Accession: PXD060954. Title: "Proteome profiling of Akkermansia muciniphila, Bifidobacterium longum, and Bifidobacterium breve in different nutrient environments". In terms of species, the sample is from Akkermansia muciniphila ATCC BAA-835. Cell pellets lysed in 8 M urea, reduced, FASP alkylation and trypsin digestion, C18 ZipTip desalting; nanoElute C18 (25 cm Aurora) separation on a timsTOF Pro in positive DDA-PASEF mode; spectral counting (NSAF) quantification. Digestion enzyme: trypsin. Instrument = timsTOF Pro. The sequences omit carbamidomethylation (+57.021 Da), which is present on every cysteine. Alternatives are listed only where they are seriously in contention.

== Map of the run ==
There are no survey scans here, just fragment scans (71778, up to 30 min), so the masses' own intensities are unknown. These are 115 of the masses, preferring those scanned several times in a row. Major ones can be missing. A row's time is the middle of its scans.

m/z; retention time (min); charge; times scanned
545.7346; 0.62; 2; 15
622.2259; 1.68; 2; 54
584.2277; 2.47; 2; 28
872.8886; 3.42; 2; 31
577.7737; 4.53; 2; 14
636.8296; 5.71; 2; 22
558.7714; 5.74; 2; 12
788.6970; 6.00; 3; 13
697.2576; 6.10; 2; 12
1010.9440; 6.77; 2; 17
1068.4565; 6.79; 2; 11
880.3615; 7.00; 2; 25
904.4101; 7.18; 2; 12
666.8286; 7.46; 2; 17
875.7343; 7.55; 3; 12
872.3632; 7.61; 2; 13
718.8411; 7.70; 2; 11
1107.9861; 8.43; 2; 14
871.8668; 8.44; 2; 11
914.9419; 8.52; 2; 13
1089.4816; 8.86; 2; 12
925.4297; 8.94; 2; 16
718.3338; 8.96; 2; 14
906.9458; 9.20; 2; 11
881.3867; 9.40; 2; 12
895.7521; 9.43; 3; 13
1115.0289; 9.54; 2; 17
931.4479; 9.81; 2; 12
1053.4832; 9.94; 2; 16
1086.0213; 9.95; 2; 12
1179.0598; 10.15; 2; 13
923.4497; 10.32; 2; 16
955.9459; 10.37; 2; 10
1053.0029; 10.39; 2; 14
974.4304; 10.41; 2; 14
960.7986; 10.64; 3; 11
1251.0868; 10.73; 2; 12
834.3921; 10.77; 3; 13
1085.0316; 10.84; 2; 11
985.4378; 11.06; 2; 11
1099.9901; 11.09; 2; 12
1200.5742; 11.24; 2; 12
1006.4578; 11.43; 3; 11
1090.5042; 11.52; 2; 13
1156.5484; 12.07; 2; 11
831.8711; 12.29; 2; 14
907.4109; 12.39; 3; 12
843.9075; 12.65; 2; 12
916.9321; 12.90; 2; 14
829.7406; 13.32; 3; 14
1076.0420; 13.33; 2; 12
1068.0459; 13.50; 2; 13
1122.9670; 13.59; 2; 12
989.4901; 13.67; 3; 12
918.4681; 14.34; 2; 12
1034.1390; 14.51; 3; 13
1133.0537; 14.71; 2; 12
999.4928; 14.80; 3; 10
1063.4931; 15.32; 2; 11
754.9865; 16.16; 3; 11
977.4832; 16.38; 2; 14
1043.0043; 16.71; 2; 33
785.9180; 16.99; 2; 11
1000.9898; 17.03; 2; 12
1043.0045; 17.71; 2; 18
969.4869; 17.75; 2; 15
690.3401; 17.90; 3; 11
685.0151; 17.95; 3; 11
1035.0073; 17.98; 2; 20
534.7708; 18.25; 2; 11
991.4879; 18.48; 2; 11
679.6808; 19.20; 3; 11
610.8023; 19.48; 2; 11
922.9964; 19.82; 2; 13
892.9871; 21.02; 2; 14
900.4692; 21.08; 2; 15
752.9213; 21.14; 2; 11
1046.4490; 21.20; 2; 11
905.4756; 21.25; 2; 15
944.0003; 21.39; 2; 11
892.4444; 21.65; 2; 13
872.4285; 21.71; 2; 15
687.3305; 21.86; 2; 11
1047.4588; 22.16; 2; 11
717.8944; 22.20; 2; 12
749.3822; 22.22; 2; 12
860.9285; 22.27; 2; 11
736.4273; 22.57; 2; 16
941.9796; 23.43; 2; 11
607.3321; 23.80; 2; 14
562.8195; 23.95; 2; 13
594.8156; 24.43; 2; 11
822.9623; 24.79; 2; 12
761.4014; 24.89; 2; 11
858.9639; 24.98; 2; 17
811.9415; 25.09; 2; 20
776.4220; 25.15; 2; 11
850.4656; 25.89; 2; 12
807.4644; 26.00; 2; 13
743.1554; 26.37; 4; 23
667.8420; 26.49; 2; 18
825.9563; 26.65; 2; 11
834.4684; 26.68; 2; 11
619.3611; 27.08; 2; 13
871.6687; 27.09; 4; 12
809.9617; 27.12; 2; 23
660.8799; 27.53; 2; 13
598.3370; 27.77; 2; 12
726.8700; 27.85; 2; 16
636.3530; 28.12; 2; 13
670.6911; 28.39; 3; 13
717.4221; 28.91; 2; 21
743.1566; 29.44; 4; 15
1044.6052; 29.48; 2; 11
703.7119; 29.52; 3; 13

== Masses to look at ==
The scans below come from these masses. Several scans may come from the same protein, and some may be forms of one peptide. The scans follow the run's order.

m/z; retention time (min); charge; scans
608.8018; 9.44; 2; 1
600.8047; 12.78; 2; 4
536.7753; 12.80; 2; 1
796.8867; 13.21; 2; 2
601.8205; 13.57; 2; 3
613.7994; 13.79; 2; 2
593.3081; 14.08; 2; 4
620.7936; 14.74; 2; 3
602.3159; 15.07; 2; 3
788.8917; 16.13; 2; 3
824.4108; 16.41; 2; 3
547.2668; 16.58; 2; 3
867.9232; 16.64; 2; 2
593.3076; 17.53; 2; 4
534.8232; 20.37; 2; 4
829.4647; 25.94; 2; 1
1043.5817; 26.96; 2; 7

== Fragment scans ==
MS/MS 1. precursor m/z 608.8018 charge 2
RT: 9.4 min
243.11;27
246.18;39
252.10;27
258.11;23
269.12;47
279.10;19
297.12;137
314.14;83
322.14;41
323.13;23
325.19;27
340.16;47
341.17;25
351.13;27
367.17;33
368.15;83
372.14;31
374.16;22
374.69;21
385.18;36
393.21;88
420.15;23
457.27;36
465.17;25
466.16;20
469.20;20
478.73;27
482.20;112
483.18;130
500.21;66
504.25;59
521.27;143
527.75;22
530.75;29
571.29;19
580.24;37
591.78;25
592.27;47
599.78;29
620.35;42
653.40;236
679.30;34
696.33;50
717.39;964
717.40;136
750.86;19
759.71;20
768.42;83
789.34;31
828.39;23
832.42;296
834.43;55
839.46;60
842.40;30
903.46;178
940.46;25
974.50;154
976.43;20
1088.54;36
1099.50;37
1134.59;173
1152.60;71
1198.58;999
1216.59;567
Proposed peptide: QNAADPVQM[Oxidation]VK [very strong]
Assigned peaks:
- 246.18: y2
- 393.21: y3
- 521.27: y4
- 620.35: y5
- 717.40: y6
- 832.42: y7
- 903.46: y8
- 974.50: y9
- 1088.54: y10
- 243.11: b2
- 314.14: b3
- 385.18: b4
- 500.21: b5
- 696.33: b7
- 457.27: y4-CH4SO
- 504.25: y4-NH3
- 653.40: y6-CH4SO
- 768.42: y7-CH4SO
- 839.46: y8-CH4SO
- 297.12: b3-NH3
- 367.17: b4-H2O
- 368.15: b4-NH3
- 482.20: b5-H2O
- 483.18: b5-NH3
- 580.24: b6-NH3
- 679.30: b7-NH3
- 1216.59: precursor
- 325.19: internal PVQ
- 571.29: internal PVQM[Oxidation]V

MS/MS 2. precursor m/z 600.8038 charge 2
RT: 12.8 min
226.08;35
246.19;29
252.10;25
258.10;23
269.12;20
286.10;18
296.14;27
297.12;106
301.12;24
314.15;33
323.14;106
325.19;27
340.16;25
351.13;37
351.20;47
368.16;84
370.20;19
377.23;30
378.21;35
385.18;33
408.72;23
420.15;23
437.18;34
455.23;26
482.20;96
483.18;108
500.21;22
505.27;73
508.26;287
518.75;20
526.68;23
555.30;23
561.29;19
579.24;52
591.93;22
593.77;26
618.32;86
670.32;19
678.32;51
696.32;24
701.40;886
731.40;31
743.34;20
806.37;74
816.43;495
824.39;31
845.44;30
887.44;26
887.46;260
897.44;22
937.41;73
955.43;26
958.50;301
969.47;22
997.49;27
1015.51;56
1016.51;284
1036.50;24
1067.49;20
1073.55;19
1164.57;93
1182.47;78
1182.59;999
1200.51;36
Against scan 1, this peptide measures about 16.00 Da lighter. Shared peaks include that scan's b3, b4, b5, b7 and y2. Shifted by that mass: scan 1's y4 to 505.27, y6 to 701.40, y7 to 816.43, y8 to 887.46, y9 to 958.50.
Proposed peptide: QNAADPVQMVK [very strong]
Assigned peaks:
- 246.19: y2
- 377.23: y3
- 505.27: y4
- 701.40: y6
- 351.20: y6²⁺
- 816.43: y7
- 408.72: y7²⁺
- 887.46: y8
- 958.50: y9
- 314.15: b3
- 385.18: b4
- 500.21: b5
- 696.32: b7
- 824.39: b8
- 955.43: b9
- 226.08: b2-NH3
- 296.14: b3-H2O
- 297.12: b3-NH3
- 368.16: b4-NH3
- 482.20: b5-H2O
- 483.18: b5-NH3
- 678.32: b7-H2O
- 806.37: b8-H2O
- 937.41: b9-H2O
- 1036.50: b10-H2O
- 325.19: internal PVQ
- 555.30: internal PVQMV

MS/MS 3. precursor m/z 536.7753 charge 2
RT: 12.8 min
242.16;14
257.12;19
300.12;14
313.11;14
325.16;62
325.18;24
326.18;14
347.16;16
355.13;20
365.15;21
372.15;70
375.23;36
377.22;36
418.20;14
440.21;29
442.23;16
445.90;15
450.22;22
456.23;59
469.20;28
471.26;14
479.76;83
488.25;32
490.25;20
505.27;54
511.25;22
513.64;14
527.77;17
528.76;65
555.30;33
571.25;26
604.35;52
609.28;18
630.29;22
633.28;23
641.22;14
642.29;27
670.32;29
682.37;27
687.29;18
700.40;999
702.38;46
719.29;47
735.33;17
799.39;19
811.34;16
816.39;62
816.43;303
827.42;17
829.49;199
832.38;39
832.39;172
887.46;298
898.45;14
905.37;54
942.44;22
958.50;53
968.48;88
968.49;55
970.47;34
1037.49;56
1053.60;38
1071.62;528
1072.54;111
Against scan 2, this peptide measures about 128.06 Da lighter. Shared peaks include scan 2's y3, y4, y7, y8 and y9. Moved by the same mass: scan 2's b4 to 257.12 (b3 here), b5 to 372.15 (b4 here).
Proposed peptide: NAADPVQMVK [very strong]
Assigned peaks:
- 377.22: y3
- 505.27: y4
- 604.35: y5
- 816.43: y7
- 887.46: y8
- 958.50: y9
- 479.76: y9²⁺
- 257.12: b3
- 372.15: b4
- 469.20: b5
- 488.25: y4-NH3
- 799.39: y7-NH3
- 355.13: b4-NH3
- 527.77: precursor-H2O²⁺
- 1072.54: precursor
- 325.18: internal PVQ
- 440.21: internal DPVQ
- 456.23: internal PVQM
- 555.30: internal PVQMV

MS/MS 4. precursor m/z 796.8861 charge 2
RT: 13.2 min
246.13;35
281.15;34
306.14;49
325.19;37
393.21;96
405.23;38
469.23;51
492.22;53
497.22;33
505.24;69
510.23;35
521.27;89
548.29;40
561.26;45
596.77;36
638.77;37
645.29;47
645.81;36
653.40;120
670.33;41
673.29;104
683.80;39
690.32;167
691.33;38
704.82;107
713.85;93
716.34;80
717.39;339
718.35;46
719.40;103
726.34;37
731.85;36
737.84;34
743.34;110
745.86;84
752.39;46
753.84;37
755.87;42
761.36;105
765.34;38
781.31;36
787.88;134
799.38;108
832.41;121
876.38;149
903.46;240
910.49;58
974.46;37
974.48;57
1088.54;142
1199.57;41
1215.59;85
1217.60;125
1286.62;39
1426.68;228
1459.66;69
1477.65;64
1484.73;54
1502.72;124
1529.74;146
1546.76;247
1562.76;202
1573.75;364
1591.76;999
Relative to scan 1, this peptide measures about 376.17 Da heavier. The peaks in common include scan 1's y3, y4, y6, y7, y8, y9 and y10. Shifted by that mass: scan 1's b3 to 690.32 (b7 here), b4 to 761.36 (b8 here), b5 to 876.38 (b9 here).
Proposed peptide: SAFAQNAADPVQM[Oxidation]VK [very strong]
Assigned peaks:
- 393.21: y3
- 521.27: y4
- 717.39: y6
- 832.41: y7
- 903.46: y8
- 974.48: y9
- 1088.54: y10
- 306.14: b3
- 505.24: b5
- 690.32: b7
- 761.36: b8
- 876.38: b9
- 910.49: y9-CH4SO
- 1199.57: y11-NH3
- 673.29: b7-NH3
- 743.34: b8-H2O
- 787.88: precursor-H2O²⁺
- 325.19: internal PVQ

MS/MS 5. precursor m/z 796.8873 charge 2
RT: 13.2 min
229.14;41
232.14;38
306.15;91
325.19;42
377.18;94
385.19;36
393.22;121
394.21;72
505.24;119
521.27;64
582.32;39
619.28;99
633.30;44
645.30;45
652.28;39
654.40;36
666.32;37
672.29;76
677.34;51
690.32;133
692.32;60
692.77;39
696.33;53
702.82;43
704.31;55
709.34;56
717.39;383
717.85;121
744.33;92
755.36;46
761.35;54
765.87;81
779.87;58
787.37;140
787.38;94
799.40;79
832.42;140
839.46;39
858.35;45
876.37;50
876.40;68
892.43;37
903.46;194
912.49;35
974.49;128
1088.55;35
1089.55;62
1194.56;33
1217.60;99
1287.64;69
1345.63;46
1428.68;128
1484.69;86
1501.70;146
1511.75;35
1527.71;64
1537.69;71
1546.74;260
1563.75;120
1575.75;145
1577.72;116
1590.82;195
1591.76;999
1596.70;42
The same precursor as scan 4 and at about the same time. Recurring here: that scan's b9, y3, y4, y6, y7, y8, y9 and y10.
Proposed peptide: SAFAQNAADPVQM[Oxidation]VK [very strong]
Assigned peaks:
- 393.22: y3
- 521.27: y4
- 717.39: y6
- 832.42: y7
- 903.46: y8
- 974.49: y9
- 1088.55: y10
- 1287.64: y12
- 717.85: y13²⁺
- 306.15: b3
- 377.18: b4
- 505.24: b5
- 619.28: b6
- 690.32: b7
- 761.35: b8
- 876.40: b9
- 839.46: y8-CH4SO
- 709.34: y13-NH3²⁺
- 744.33: b8-NH3
- 1428.68: b14-H2O

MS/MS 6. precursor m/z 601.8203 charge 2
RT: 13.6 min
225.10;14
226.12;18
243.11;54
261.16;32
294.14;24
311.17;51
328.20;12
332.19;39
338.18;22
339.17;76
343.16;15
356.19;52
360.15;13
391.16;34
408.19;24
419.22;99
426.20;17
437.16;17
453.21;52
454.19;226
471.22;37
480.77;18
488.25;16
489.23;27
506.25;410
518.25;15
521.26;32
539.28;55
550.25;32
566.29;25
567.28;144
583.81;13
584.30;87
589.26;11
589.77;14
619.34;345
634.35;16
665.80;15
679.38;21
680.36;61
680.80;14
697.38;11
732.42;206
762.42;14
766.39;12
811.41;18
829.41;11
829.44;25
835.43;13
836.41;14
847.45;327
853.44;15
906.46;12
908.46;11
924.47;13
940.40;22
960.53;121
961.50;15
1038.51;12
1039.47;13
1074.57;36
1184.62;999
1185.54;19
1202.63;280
Proposed peptide: QNIDLISSANK [very strong]
Assigned peaks:
- 261.16: y2
- 332.19: y3
- 419.22: y4
- 506.25: y5
- 619.34: y6
- 732.42: y7
- 847.45: y8
- 960.53: y9
- 480.77: y9²⁺
- 1074.57: y10
- 243.11: b2
- 356.19: b3
- 471.22: b4
- 584.30: b5
- 697.38: b6
- 488.25: y5-H2O
- 489.23: y5-NH3
- 829.44: y8-H2O
- 225.10: b2-H2O
- 338.18: b3-H2O
- 339.17: b3-NH3
- 453.21: b4-H2O
- 454.19: b4-NH3
- 566.29: b5-H2O
- 567.28: b5-NH3
- 679.38: b6-H2O
- 680.36: b6-NH3
- 853.44: b8-H2O
- 924.47: b9-H2O
- 1038.51: b10-H2O
- 328.20: a3
- 1202.63: precursor
- 343.16: internal NID

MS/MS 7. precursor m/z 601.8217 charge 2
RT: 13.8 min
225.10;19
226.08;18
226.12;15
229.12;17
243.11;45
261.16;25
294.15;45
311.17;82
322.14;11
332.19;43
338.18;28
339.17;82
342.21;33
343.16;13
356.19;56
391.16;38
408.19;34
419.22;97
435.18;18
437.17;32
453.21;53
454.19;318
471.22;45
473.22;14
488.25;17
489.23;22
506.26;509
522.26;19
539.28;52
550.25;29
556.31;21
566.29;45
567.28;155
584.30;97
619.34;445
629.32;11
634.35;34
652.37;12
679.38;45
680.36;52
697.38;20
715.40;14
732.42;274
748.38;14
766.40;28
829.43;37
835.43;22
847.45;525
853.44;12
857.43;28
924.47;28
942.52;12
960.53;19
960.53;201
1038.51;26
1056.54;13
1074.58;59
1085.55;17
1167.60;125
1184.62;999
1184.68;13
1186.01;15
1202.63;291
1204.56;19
The same precursor as scan 6 and at about the same time. Recurring here: that scan's y3, y4, y5, y6, y7, y8, y9 and y10.
Proposed peptide: QNIDLISSANK [very strong]
Assigned peaks:
- 261.16: y2
- 332.19: y3
- 419.22: y4
- 506.26: y5
- 619.34: y6
- 732.42: y7
- 847.45: y8
- 960.53: y9
- 1074.58: y10
- 243.11: b2
- 356.19: b3
- 471.22: b4
- 584.30: b5
- 697.38: b6
- 488.25: y5-H2O
- 489.23: y5-NH3
- 715.40: y7-NH3
- 829.43: y8-H2O
- 942.52: y9-H2O
- 225.10: b2-H2O
- 226.08: b2-NH3
- 338.18: b3-H2O
- 339.17: b3-NH3
- 453.21: b4-H2O
- 454.19: b4-NH3
- 566.29: b5-H2O
- 567.28: b5-NH3
- 679.38: b6-H2O
- 680.36: b6-NH3
- 853.44: b8-H2O
- 924.47: b9-H2O
- 1038.51: b10-H2O
- 556.31: a5
- 1202.63: precursor
- 229.12: internal ID
- 343.16: internal NID

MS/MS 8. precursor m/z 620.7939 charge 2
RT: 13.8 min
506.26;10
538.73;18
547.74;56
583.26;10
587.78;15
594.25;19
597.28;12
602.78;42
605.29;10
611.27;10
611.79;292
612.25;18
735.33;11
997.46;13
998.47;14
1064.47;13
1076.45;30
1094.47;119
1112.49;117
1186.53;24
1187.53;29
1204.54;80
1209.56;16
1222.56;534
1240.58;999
Proposed peptide: no reliable match

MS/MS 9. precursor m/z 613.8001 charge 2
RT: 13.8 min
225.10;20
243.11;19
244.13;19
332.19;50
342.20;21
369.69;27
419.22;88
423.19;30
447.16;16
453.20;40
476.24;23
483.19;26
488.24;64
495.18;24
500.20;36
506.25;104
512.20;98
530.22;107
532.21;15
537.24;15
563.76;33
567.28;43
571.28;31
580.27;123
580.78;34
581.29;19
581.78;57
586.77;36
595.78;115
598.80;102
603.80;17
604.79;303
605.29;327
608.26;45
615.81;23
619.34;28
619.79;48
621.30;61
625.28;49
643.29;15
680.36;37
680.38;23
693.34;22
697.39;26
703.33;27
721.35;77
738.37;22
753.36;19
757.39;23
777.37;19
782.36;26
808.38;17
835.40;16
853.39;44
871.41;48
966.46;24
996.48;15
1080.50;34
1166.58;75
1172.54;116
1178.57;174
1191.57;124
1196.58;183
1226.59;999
Compared with scan 7, the neutral mass is about 23.96 Da heavier. Recurring here: scan 7's b2, y3, y4, y5 and y6. Moved by the same mass: scan 7's b4 to 495.18, b5 to 608.26, b6 to 721.35, y8 to 871.41.
Proposed peptide: QNIDLISSANK plus an aluminium ion in place of three protons (+23.958 Da), site not determined [strong]
Assigned peaks:
- 332.19: y3
- 419.22: y4
- 506.25: y5
- 619.34: y6
- 871.41: y8
- 243.11: b2
- 495.18: b4
- 608.26: b5
- 721.35: b6
- 808.38: b7
- 966.46: b9
- 1080.50: b10
- 244.13: y2-NH3
- 488.24: y5-H2O
- 853.39: y8-H2O
- 225.10: b2-H2O
- 703.33: b6-H2O
- 604.79: precursor-H2O²⁺
- 605.29: precursor-NH3²⁺
- 1226.59: precursor

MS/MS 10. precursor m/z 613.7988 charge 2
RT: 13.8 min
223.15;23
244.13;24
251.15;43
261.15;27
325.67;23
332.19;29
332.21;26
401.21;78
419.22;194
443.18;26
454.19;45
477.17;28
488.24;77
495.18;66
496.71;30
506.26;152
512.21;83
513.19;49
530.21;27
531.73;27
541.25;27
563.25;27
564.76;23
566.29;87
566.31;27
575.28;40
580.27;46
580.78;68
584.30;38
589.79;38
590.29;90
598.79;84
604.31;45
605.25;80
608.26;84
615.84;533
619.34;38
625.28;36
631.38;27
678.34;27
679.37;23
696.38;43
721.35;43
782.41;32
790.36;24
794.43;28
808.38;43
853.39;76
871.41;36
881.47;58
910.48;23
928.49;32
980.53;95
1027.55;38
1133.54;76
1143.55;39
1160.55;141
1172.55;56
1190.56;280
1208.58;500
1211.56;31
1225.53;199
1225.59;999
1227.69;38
The same precursor as scan 9 and at about the same time. Shared peaks include scan 9's b5, b6, b7, y3, y4, y5, y6 and y8.
Proposed peptide: QNIDLISSANK with an aluminium ion in place of three protons (+23.958 Da); the site is not settled [strong]
Assigned peaks:
- 332.19: y3
- 419.22: y4
- 506.26: y5
- 619.34: y6
- 871.41: y8
- 495.18: b4
- 608.26: b5
- 721.35: b6
- 808.38: b7
- 244.13: y2-NH3
- 401.21: y4-H2O
- 488.24: y5-H2O
- 853.39: y8-H2O
- 541.25: y10-NH3²⁺
- 477.17: b4-H2O
- 790.36: b7-H2O
- 580.27: a5

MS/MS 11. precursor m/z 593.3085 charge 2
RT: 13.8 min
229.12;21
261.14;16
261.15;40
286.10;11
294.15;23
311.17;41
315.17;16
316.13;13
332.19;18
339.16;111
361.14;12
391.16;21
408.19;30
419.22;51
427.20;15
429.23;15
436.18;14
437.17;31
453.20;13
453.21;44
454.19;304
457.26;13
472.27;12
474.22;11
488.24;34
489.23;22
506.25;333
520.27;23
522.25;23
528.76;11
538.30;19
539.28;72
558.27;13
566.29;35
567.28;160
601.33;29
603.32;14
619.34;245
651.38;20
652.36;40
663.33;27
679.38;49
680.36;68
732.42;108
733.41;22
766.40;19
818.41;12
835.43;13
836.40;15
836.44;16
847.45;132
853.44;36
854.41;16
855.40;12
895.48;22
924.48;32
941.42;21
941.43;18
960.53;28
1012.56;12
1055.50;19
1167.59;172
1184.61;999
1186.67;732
Compared with scan 6, the neutral mass is about 17.02 Da lighter. The peaks in common include that scan's y2, y3, y4, y5, y6, y7, y8 and y9. Moved by the same mass: that scan's b3 to 339.16, b4 to 454.19, b5 to 567.28, b6 to 680.36.
Proposed peptide: [Gln->pyro-Glu]-QNIDLISSANK [very strong]
Assigned peaks:
- 261.15: y2
- 332.19: y3
- 419.22: y4
- 506.25: y5
- 619.34: y6
- 732.42: y7
- 847.45: y8
- 960.53: y9
- 339.16: b3
- 454.19: b4
- 567.28: b5
- 680.36: b6
- 854.41: b8
- 315.17: y3-NH3
- 488.24: y5-H2O
- 489.23: y5-NH3
- 601.33: y6-H2O
- 436.18: b4-H2O
- 437.17: b4-NH3
- 663.33: b6-NH3
- 836.40: b8-H2O
- 311.17: a3
- 229.12: internal ID
- 429.23: internal DLIS

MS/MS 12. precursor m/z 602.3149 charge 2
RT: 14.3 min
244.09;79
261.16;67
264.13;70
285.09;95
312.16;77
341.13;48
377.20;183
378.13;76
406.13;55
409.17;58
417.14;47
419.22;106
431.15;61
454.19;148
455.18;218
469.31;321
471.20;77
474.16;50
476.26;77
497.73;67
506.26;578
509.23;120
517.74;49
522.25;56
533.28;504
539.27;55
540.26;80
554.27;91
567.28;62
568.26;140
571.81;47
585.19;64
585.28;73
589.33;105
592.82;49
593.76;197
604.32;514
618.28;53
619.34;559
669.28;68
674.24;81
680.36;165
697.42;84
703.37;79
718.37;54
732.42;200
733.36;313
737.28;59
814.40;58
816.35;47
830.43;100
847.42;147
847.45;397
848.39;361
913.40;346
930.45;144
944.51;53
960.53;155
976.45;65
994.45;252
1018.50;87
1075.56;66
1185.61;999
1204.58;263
Compared with scan 7, this peptide measures about 0.99 Da heavier. Recurring here: that scan's y2, y4, y5, y6, y7, y8 and y9. Moved by the same mass: that scan's b2 to 244.09, b5 to 585.28, y10 to 1075.56.
Proposed peptide: QN[Deamidated]IDLISSANK [very strong]
Assigned peaks:
- 261.16: y2
- 419.22: y4
- 506.26: y5
- 619.34: y6
- 732.42: y7
- 847.45: y8
- 960.53: y9
- 1075.56: y10
- 244.09: b2
- 585.28: b5
- 830.43: y8-NH3
- 454.19: b4-H2O
- 455.18: b4-NH3
- 567.28: b5-H2O
- 568.26: b5-NH3
- 680.36: b6-H2O

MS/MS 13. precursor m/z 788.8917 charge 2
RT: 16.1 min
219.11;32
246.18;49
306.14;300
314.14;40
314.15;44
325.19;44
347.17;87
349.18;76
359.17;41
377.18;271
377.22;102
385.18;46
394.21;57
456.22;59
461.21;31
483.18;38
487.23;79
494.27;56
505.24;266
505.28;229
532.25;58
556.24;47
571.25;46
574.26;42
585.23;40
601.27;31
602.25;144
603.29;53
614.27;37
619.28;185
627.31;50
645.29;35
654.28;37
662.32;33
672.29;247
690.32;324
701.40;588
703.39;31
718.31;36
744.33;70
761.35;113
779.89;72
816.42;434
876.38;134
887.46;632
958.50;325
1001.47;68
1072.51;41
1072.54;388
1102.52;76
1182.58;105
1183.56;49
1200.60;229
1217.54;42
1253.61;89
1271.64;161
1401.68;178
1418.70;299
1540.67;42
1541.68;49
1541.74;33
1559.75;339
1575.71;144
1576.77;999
Relative to scan 4, this peptide measures about 15.99 Da lighter. The peaks in common include that scan's b3, b5, b7, b8 and b9. Moved by the same mass: that scan's y3 to 377.22, y4 to 505.28, y6 to 701.40, y7 to 816.42, y8 to 887.46.
Proposed peptide: SAFAQNAADPVQMVK [very strong]
Assigned peaks:
- 246.18: y2
- 377.22: y3
- 505.28: y4
- 701.40: y6
- 816.42: y7
- 887.46: y8
- 958.50: y9
- 1072.54: y10
- 1200.60: y11
- 1271.64: y12
- 1418.70: y13
- 306.14: b3
- 377.18: b4
- 505.24: b5
- 619.28: b6
- 690.32: b7
- 761.35: b8
- 876.38: b9
- 1072.51: b11
- 1182.58: y11-H2O
- 1183.56: y11-NH3
- 1401.68: y13-NH3
- 359.17: b4-H2O
- 487.23: b5-H2O
- 601.27: b6-H2O
- 602.25: b6-NH3
- 744.33: b8-NH3
- 349.18: a4
- 662.32: a7
- 779.89: precursor-H2O²⁺
- 1576.77: precursor
- 219.11: internal AF
- 314.14: internal AQN
- 325.19: internal PVQ
- 347.17: internal FAQ
- 385.18: internal AQNA
- 461.21: internal FAQN

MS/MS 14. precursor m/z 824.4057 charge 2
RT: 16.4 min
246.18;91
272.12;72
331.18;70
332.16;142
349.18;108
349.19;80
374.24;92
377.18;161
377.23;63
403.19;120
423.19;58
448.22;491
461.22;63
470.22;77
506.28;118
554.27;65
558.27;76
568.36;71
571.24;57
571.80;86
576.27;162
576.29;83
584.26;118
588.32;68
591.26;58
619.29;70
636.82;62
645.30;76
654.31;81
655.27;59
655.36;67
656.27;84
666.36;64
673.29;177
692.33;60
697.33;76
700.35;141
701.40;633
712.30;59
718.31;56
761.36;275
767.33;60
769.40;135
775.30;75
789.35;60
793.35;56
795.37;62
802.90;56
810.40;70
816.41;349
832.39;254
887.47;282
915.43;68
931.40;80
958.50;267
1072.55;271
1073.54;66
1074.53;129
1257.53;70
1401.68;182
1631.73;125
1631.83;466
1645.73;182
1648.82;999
Against scan 13, the neutral mass is about 71.03 Da heavier. Shared peaks include that scan's y2, y6, y8, y9 and y10. Shifted by that mass: scan 13's b4 to 448.22 (b5 here), b5 to 576.27 (b6 here), b7 to 761.36 (b8 here), b8 to 832.39 (b9 here).
Proposed peptide: ASAFAQNAADPVQMVK [very strong]
Assigned peaks:
- 246.18: y2
- 701.40: y6
- 887.47: y8
- 958.50: y9
- 1072.55: y10
- 377.18: b4
- 448.22: b5
- 576.27: b6
- 761.36: b8
- 832.39: b9
- 1401.68: y13-NH3
- 558.27: b6-H2O
- 673.29: b7-NH3

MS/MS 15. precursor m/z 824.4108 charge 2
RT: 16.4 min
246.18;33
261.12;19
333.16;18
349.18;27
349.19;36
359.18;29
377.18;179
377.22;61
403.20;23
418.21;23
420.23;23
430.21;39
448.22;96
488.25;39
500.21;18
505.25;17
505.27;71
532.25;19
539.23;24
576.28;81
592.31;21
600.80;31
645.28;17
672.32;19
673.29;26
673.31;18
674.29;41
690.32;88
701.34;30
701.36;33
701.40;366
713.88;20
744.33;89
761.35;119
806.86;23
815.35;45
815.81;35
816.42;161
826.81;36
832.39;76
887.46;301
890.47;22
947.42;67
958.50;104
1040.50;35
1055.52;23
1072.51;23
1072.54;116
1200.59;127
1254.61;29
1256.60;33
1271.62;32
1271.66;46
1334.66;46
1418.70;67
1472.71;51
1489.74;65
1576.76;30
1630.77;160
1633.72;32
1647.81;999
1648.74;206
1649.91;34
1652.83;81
The same precursor as scan 14 and at about the same time. Shared peaks include scan 14's b6, b8, b9, y2, y6, y8, y9 and y10.
Proposed peptide: ASAFAQNAADPVQMVK [very strong]
Assigned peaks:
- 246.18: y2
- 377.22: y3
- 505.27: y4
- 701.40: y6
- 816.42: y7
- 887.46: y8
- 958.50: y9
- 1072.54: y10
- 1200.59: y11
- 600.80: y11²⁺
- 1418.70: y13
- 1489.74: y14
- 1576.76: y15
- 377.18: b4
- 448.22: b5
- 576.28: b6
- 690.32: b7
- 761.35: b8
- 832.39: b9
- 947.42: b10
- 488.25: y4-NH3
- 1055.52: y10-NH3
- 1254.61: y12-NH3
- 701.34: y13-NH3²⁺
- 1472.71: y14-NH3
- 430.21: b5-H2O
- 673.29: b7-NH3
- 744.33: b8-NH3
- 349.19: a4
- 1647.81: precursor
- 418.21: internal AFAQ

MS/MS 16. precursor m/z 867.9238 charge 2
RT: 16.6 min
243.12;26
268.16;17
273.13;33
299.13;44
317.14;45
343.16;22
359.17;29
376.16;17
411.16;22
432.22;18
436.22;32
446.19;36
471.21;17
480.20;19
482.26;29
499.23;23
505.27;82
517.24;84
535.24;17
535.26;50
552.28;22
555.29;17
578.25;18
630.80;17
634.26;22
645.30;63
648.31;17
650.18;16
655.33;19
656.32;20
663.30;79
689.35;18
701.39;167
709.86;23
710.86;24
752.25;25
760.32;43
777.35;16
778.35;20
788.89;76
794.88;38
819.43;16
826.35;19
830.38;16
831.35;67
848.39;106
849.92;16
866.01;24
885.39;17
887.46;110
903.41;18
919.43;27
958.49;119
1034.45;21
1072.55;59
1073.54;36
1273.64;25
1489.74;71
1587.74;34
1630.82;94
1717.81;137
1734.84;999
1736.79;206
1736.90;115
Relative to scan 15, this peptide measures about 87.03 Da heavier. Shared peaks include that scan's y4, y6, y8, y9, y10 and y14. Moved by the same mass: that scan's b5 to 535.26 (b6 here), b6 to 663.30 (b7 here), b7 to 777.35 (b8 here), b8 to 848.39 (b9 here), b9 to 919.43 (b10 here).
Proposed peptide: SASAFAQNAADPVQMVK [very strong]
Assigned peaks:
- 505.27: y4
- 701.39: y6
- 887.46: y8
- 958.49: y9
- 1072.55: y10
- 709.86: y13²⁺
- 1489.74: y14
- 788.89: y15²⁺
- 317.14: b4
- 535.26: b6
- 663.30: b7
- 777.35: b8
- 848.39: b9
- 919.43: b10
- 1034.45: b11
- 1630.82: y16-NH3
- 299.13: b4-H2O
- 446.19: b5-H2O
- 517.24: b6-H2O
- 645.30: b7-H2O
- 760.32: b8-NH3
- 830.38: b9-H2O
- 831.35: b9-NH3
- 1734.84: precursor
- 555.29: internal PVQMV

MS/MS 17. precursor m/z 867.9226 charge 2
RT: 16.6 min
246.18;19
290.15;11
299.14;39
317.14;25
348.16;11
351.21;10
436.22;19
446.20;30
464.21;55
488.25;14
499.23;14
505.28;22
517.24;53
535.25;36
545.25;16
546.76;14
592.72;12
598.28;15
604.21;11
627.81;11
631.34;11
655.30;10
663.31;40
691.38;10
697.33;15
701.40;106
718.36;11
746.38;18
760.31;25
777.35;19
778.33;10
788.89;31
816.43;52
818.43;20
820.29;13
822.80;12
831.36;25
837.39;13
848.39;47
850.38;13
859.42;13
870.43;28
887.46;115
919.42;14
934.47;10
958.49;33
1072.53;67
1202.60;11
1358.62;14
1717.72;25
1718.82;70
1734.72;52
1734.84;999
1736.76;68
Same precursor as scan 16 and at about the same time. Shared peaks include scan 16's b9, b10, y4, y6, y8, y9, y10 and y15²⁺.
Proposed peptide: SASAFAQNAADPVQMVK [very strong]
Assigned peaks:
- 246.18: y2
- 505.28: y4
- 701.40: y6
- 816.43: y7
- 887.46: y8
- 958.49: y9
- 1072.53: y10
- 788.89: y15²⁺
- 317.14: b4
- 464.21: b5
- 535.25: b6
- 663.31: b7
- 777.35: b8
- 848.39: b9
- 919.42: b10
- 1358.62: b14
- 488.25: y4-NH3
- 870.43: y8-NH3
- 627.81: y12-NH3²⁺
- 299.14: b4-H2O
- 446.20: b5-H2O
- 517.24: b6-H2O
- 760.31: b8-NH3
- 831.36: b9-NH3
- 436.22: a5
- 859.42: precursor-NH3²⁺
- 1734.84: precursor
- 290.15: internal AFA

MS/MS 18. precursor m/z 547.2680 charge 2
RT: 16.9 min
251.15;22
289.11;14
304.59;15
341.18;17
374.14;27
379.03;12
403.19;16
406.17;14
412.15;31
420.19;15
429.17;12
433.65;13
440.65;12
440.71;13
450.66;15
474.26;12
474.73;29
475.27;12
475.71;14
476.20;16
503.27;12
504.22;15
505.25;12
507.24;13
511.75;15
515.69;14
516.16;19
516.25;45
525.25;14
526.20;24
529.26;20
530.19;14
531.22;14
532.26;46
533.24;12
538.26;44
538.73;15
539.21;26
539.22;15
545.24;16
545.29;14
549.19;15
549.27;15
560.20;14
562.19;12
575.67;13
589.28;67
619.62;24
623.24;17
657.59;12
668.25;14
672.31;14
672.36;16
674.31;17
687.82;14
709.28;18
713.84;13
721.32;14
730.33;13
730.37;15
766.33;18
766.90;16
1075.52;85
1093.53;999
Proposed peptide: none found

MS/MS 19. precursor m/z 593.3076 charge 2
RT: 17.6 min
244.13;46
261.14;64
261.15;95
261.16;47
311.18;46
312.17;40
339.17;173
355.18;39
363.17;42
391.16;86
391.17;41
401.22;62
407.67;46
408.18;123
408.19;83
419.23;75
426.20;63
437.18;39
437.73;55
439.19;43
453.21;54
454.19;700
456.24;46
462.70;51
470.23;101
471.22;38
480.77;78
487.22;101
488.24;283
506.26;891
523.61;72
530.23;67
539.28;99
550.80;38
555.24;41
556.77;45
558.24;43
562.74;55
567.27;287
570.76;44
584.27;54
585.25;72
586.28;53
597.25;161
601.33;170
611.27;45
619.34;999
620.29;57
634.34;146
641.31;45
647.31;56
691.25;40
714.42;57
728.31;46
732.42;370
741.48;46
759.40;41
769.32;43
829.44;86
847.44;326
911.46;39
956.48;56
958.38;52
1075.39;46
Same precursor as scan 11, but 4 min later. The peaks in common include scan 11's b4, b5, y2, y4, y5, y6, y7 and y8.
Proposed peptide: [Gln->pyro-Glu]-QNIDLISSANK [very strong]
Assigned peaks:
- 261.16: y2
- 419.23: y4
- 506.26: y5
- 619.34: y6
- 732.42: y7
- 847.44: y8
- 480.77: y9²⁺
- 339.17: b3
- 454.19: b4
- 567.27: b5
- 244.13: y2-NH3
- 401.22: y4-H2O
- 488.24: y5-H2O
- 601.33: y6-H2O
- 714.42: y7-H2O
- 829.44: y8-H2O
- 426.20: a4
- 539.28: a5
- 456.24: internal NIDL

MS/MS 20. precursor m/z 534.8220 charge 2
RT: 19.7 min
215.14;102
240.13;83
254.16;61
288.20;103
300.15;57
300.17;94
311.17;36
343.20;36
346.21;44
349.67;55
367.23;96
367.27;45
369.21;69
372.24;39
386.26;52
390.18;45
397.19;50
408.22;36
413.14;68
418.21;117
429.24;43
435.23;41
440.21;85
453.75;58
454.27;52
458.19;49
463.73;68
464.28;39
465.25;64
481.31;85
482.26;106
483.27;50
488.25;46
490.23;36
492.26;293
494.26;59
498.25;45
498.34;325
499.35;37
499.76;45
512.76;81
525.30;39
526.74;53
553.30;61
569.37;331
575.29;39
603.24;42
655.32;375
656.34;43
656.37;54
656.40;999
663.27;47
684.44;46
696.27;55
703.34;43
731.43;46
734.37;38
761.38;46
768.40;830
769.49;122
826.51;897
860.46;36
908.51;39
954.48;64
Proposed peptide: ELGLSAPILR [very strong]
Assigned peaks:
- 288.20: y2
- 498.34: y4
- 569.37: y5
- 656.40: y6
- 769.49: y7
- 826.51: y8
- 300.15: b3
- 481.31: y4-NH3
- 482.26: b5-H2O
- 553.30: b6-H2O
- 215.14: a2
- 369.21: internal LSAP

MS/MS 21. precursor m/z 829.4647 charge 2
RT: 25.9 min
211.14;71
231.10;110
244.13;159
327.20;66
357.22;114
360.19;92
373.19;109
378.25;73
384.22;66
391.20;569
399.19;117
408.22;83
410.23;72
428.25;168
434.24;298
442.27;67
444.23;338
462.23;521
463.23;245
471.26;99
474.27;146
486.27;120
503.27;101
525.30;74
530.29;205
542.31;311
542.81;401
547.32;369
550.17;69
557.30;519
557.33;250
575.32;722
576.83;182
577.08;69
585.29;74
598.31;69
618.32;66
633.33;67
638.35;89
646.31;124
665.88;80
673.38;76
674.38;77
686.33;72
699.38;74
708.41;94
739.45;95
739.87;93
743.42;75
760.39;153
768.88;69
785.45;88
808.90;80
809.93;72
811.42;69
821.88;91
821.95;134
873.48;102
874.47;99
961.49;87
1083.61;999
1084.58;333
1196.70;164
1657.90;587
Proposed peptide: TAAFALPLIQQLSER [very strong]
Assigned peaks:
- 760.39: y6
- 873.48: y7
- 1083.61: y9
- 542.31: y9²⁺
- 1196.70: y10
- 743.42: y13²⁺
- 244.13: b3
- 391.20: b4
- 462.23: b5
- 575.32: b6
- 785.45: b8
- 486.27: y4-H2O
- 699.38: y12-NH3²⁺
- 373.19: b4-H2O
- 444.23: b5-H2O
- 557.30: b6-H2O
- 434.24: a5
- 547.32: a6
- 211.14: internal LP
- 542.81: y9²⁺+i

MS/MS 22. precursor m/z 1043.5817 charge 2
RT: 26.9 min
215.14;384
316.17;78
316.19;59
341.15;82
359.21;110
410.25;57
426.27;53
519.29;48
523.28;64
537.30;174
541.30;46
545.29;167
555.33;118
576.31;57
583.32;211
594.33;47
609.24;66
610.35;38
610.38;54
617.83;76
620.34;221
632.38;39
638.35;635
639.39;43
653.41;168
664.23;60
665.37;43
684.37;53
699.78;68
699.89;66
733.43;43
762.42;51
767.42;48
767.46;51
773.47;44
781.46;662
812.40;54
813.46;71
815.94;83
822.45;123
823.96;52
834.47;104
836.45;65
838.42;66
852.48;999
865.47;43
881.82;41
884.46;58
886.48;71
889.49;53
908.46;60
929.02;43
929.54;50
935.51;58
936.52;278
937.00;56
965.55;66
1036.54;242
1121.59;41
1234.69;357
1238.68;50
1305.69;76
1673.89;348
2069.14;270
Proposed peptide: ELGLSAPILRQLENLEYK [weak]
Assigned peaks:
- 908.46: y7
- 1305.69: y10
- 1673.89: y14
- 815.94: b15-NH3²⁺

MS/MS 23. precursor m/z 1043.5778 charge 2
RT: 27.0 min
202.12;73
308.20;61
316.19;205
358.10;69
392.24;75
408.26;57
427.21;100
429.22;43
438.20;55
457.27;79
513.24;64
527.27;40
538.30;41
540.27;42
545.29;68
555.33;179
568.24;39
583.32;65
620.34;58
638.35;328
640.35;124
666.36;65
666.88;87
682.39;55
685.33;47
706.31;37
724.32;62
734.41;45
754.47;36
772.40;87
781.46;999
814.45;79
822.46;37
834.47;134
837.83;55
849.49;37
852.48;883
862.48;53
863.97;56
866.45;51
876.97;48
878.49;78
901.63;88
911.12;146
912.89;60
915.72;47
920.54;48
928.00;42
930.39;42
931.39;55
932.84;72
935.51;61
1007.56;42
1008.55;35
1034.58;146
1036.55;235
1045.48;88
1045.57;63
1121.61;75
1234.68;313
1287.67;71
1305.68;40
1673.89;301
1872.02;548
Proposed peptide: ELGLSAPILRQLENLEYK [weak]
Assigned peaks:
- 666.36: y5
- 1036.55: y8
- 1673.89: y14
- 781.46: b8
- 1034.58: precursor-H2O²⁺

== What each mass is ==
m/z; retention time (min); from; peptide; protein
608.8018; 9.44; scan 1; QNAADPVQM[Oxidation]VK; Uncharacterized protein (B2URF3)
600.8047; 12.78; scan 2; QNAADPVQMVK; Uncharacterized protein (B2URF3)
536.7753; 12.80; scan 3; NAADPVQMVK; Uncharacterized protein (B2URF3)
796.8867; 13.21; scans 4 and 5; SAFAQNAADPVQM[Oxidation]VK; Uncharacterized protein (B2URF3)
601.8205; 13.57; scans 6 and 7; QNIDLISSANK; Uncharacterized protein (B2URF3)
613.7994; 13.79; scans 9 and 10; QNIDLISSANK and an aluminium ion in place of three protons (+23.958 Da), position not fixed by the fragments; Uncharacterized protein (B2URF3)
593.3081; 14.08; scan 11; [Gln->pyro-Glu]-QNIDLISSANK; Uncharacterized protein (B2URF3)
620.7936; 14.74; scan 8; no label; -
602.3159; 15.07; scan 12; QN[Deamidated]IDLISSANK; Uncharacterized protein (B2URF3)
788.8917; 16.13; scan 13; SAFAQNAADPVQMVK; Uncharacterized protein (B2URF3)
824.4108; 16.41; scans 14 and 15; ASAFAQNAADPVQMVK; Uncharacterized protein (B2URF3)
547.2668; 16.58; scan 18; no label; -
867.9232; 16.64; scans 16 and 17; SASAFAQNAADPVQMVK; Uncharacterized protein (B2URF3)
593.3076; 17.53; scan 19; [Gln->pyro-Glu]-QNIDLISSANK; Uncharacterized protein (B2URF3)
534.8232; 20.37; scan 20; ELGLSAPILR; DEAD-box ATP-dependent RNA helicase RhpA (B2UL73)
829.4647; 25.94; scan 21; TAAFALPLIQQLSER; DEAD-box ATP-dependent RNA helicase RhpA (B2UL73)
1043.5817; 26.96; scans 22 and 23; ELGLSAPILRQLENLEYK (uncertain); DEAD-box ATP-dependent RNA helicase RhpA (B2UL73), if the peptide is right

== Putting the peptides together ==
- Scans 1, 2, 3, 4, 5, 6, 7, 9, 10, 11, 12, 13, 14, 15, 16, 17 and 19: 6 peptides of Uncharacterized protein (Amuc_1213, B2URF3). These scans cover residues 16-43 of its 147 residues.
- Scans 20 and 21: 2 peptides of DEAD-box ATP-dependent RNA helicase RhpA (Amuc_0015, B2UL73). These scans cover residues 8-17 and 55-69 of its 423 residues. Scans 22 and 23 may belong here too.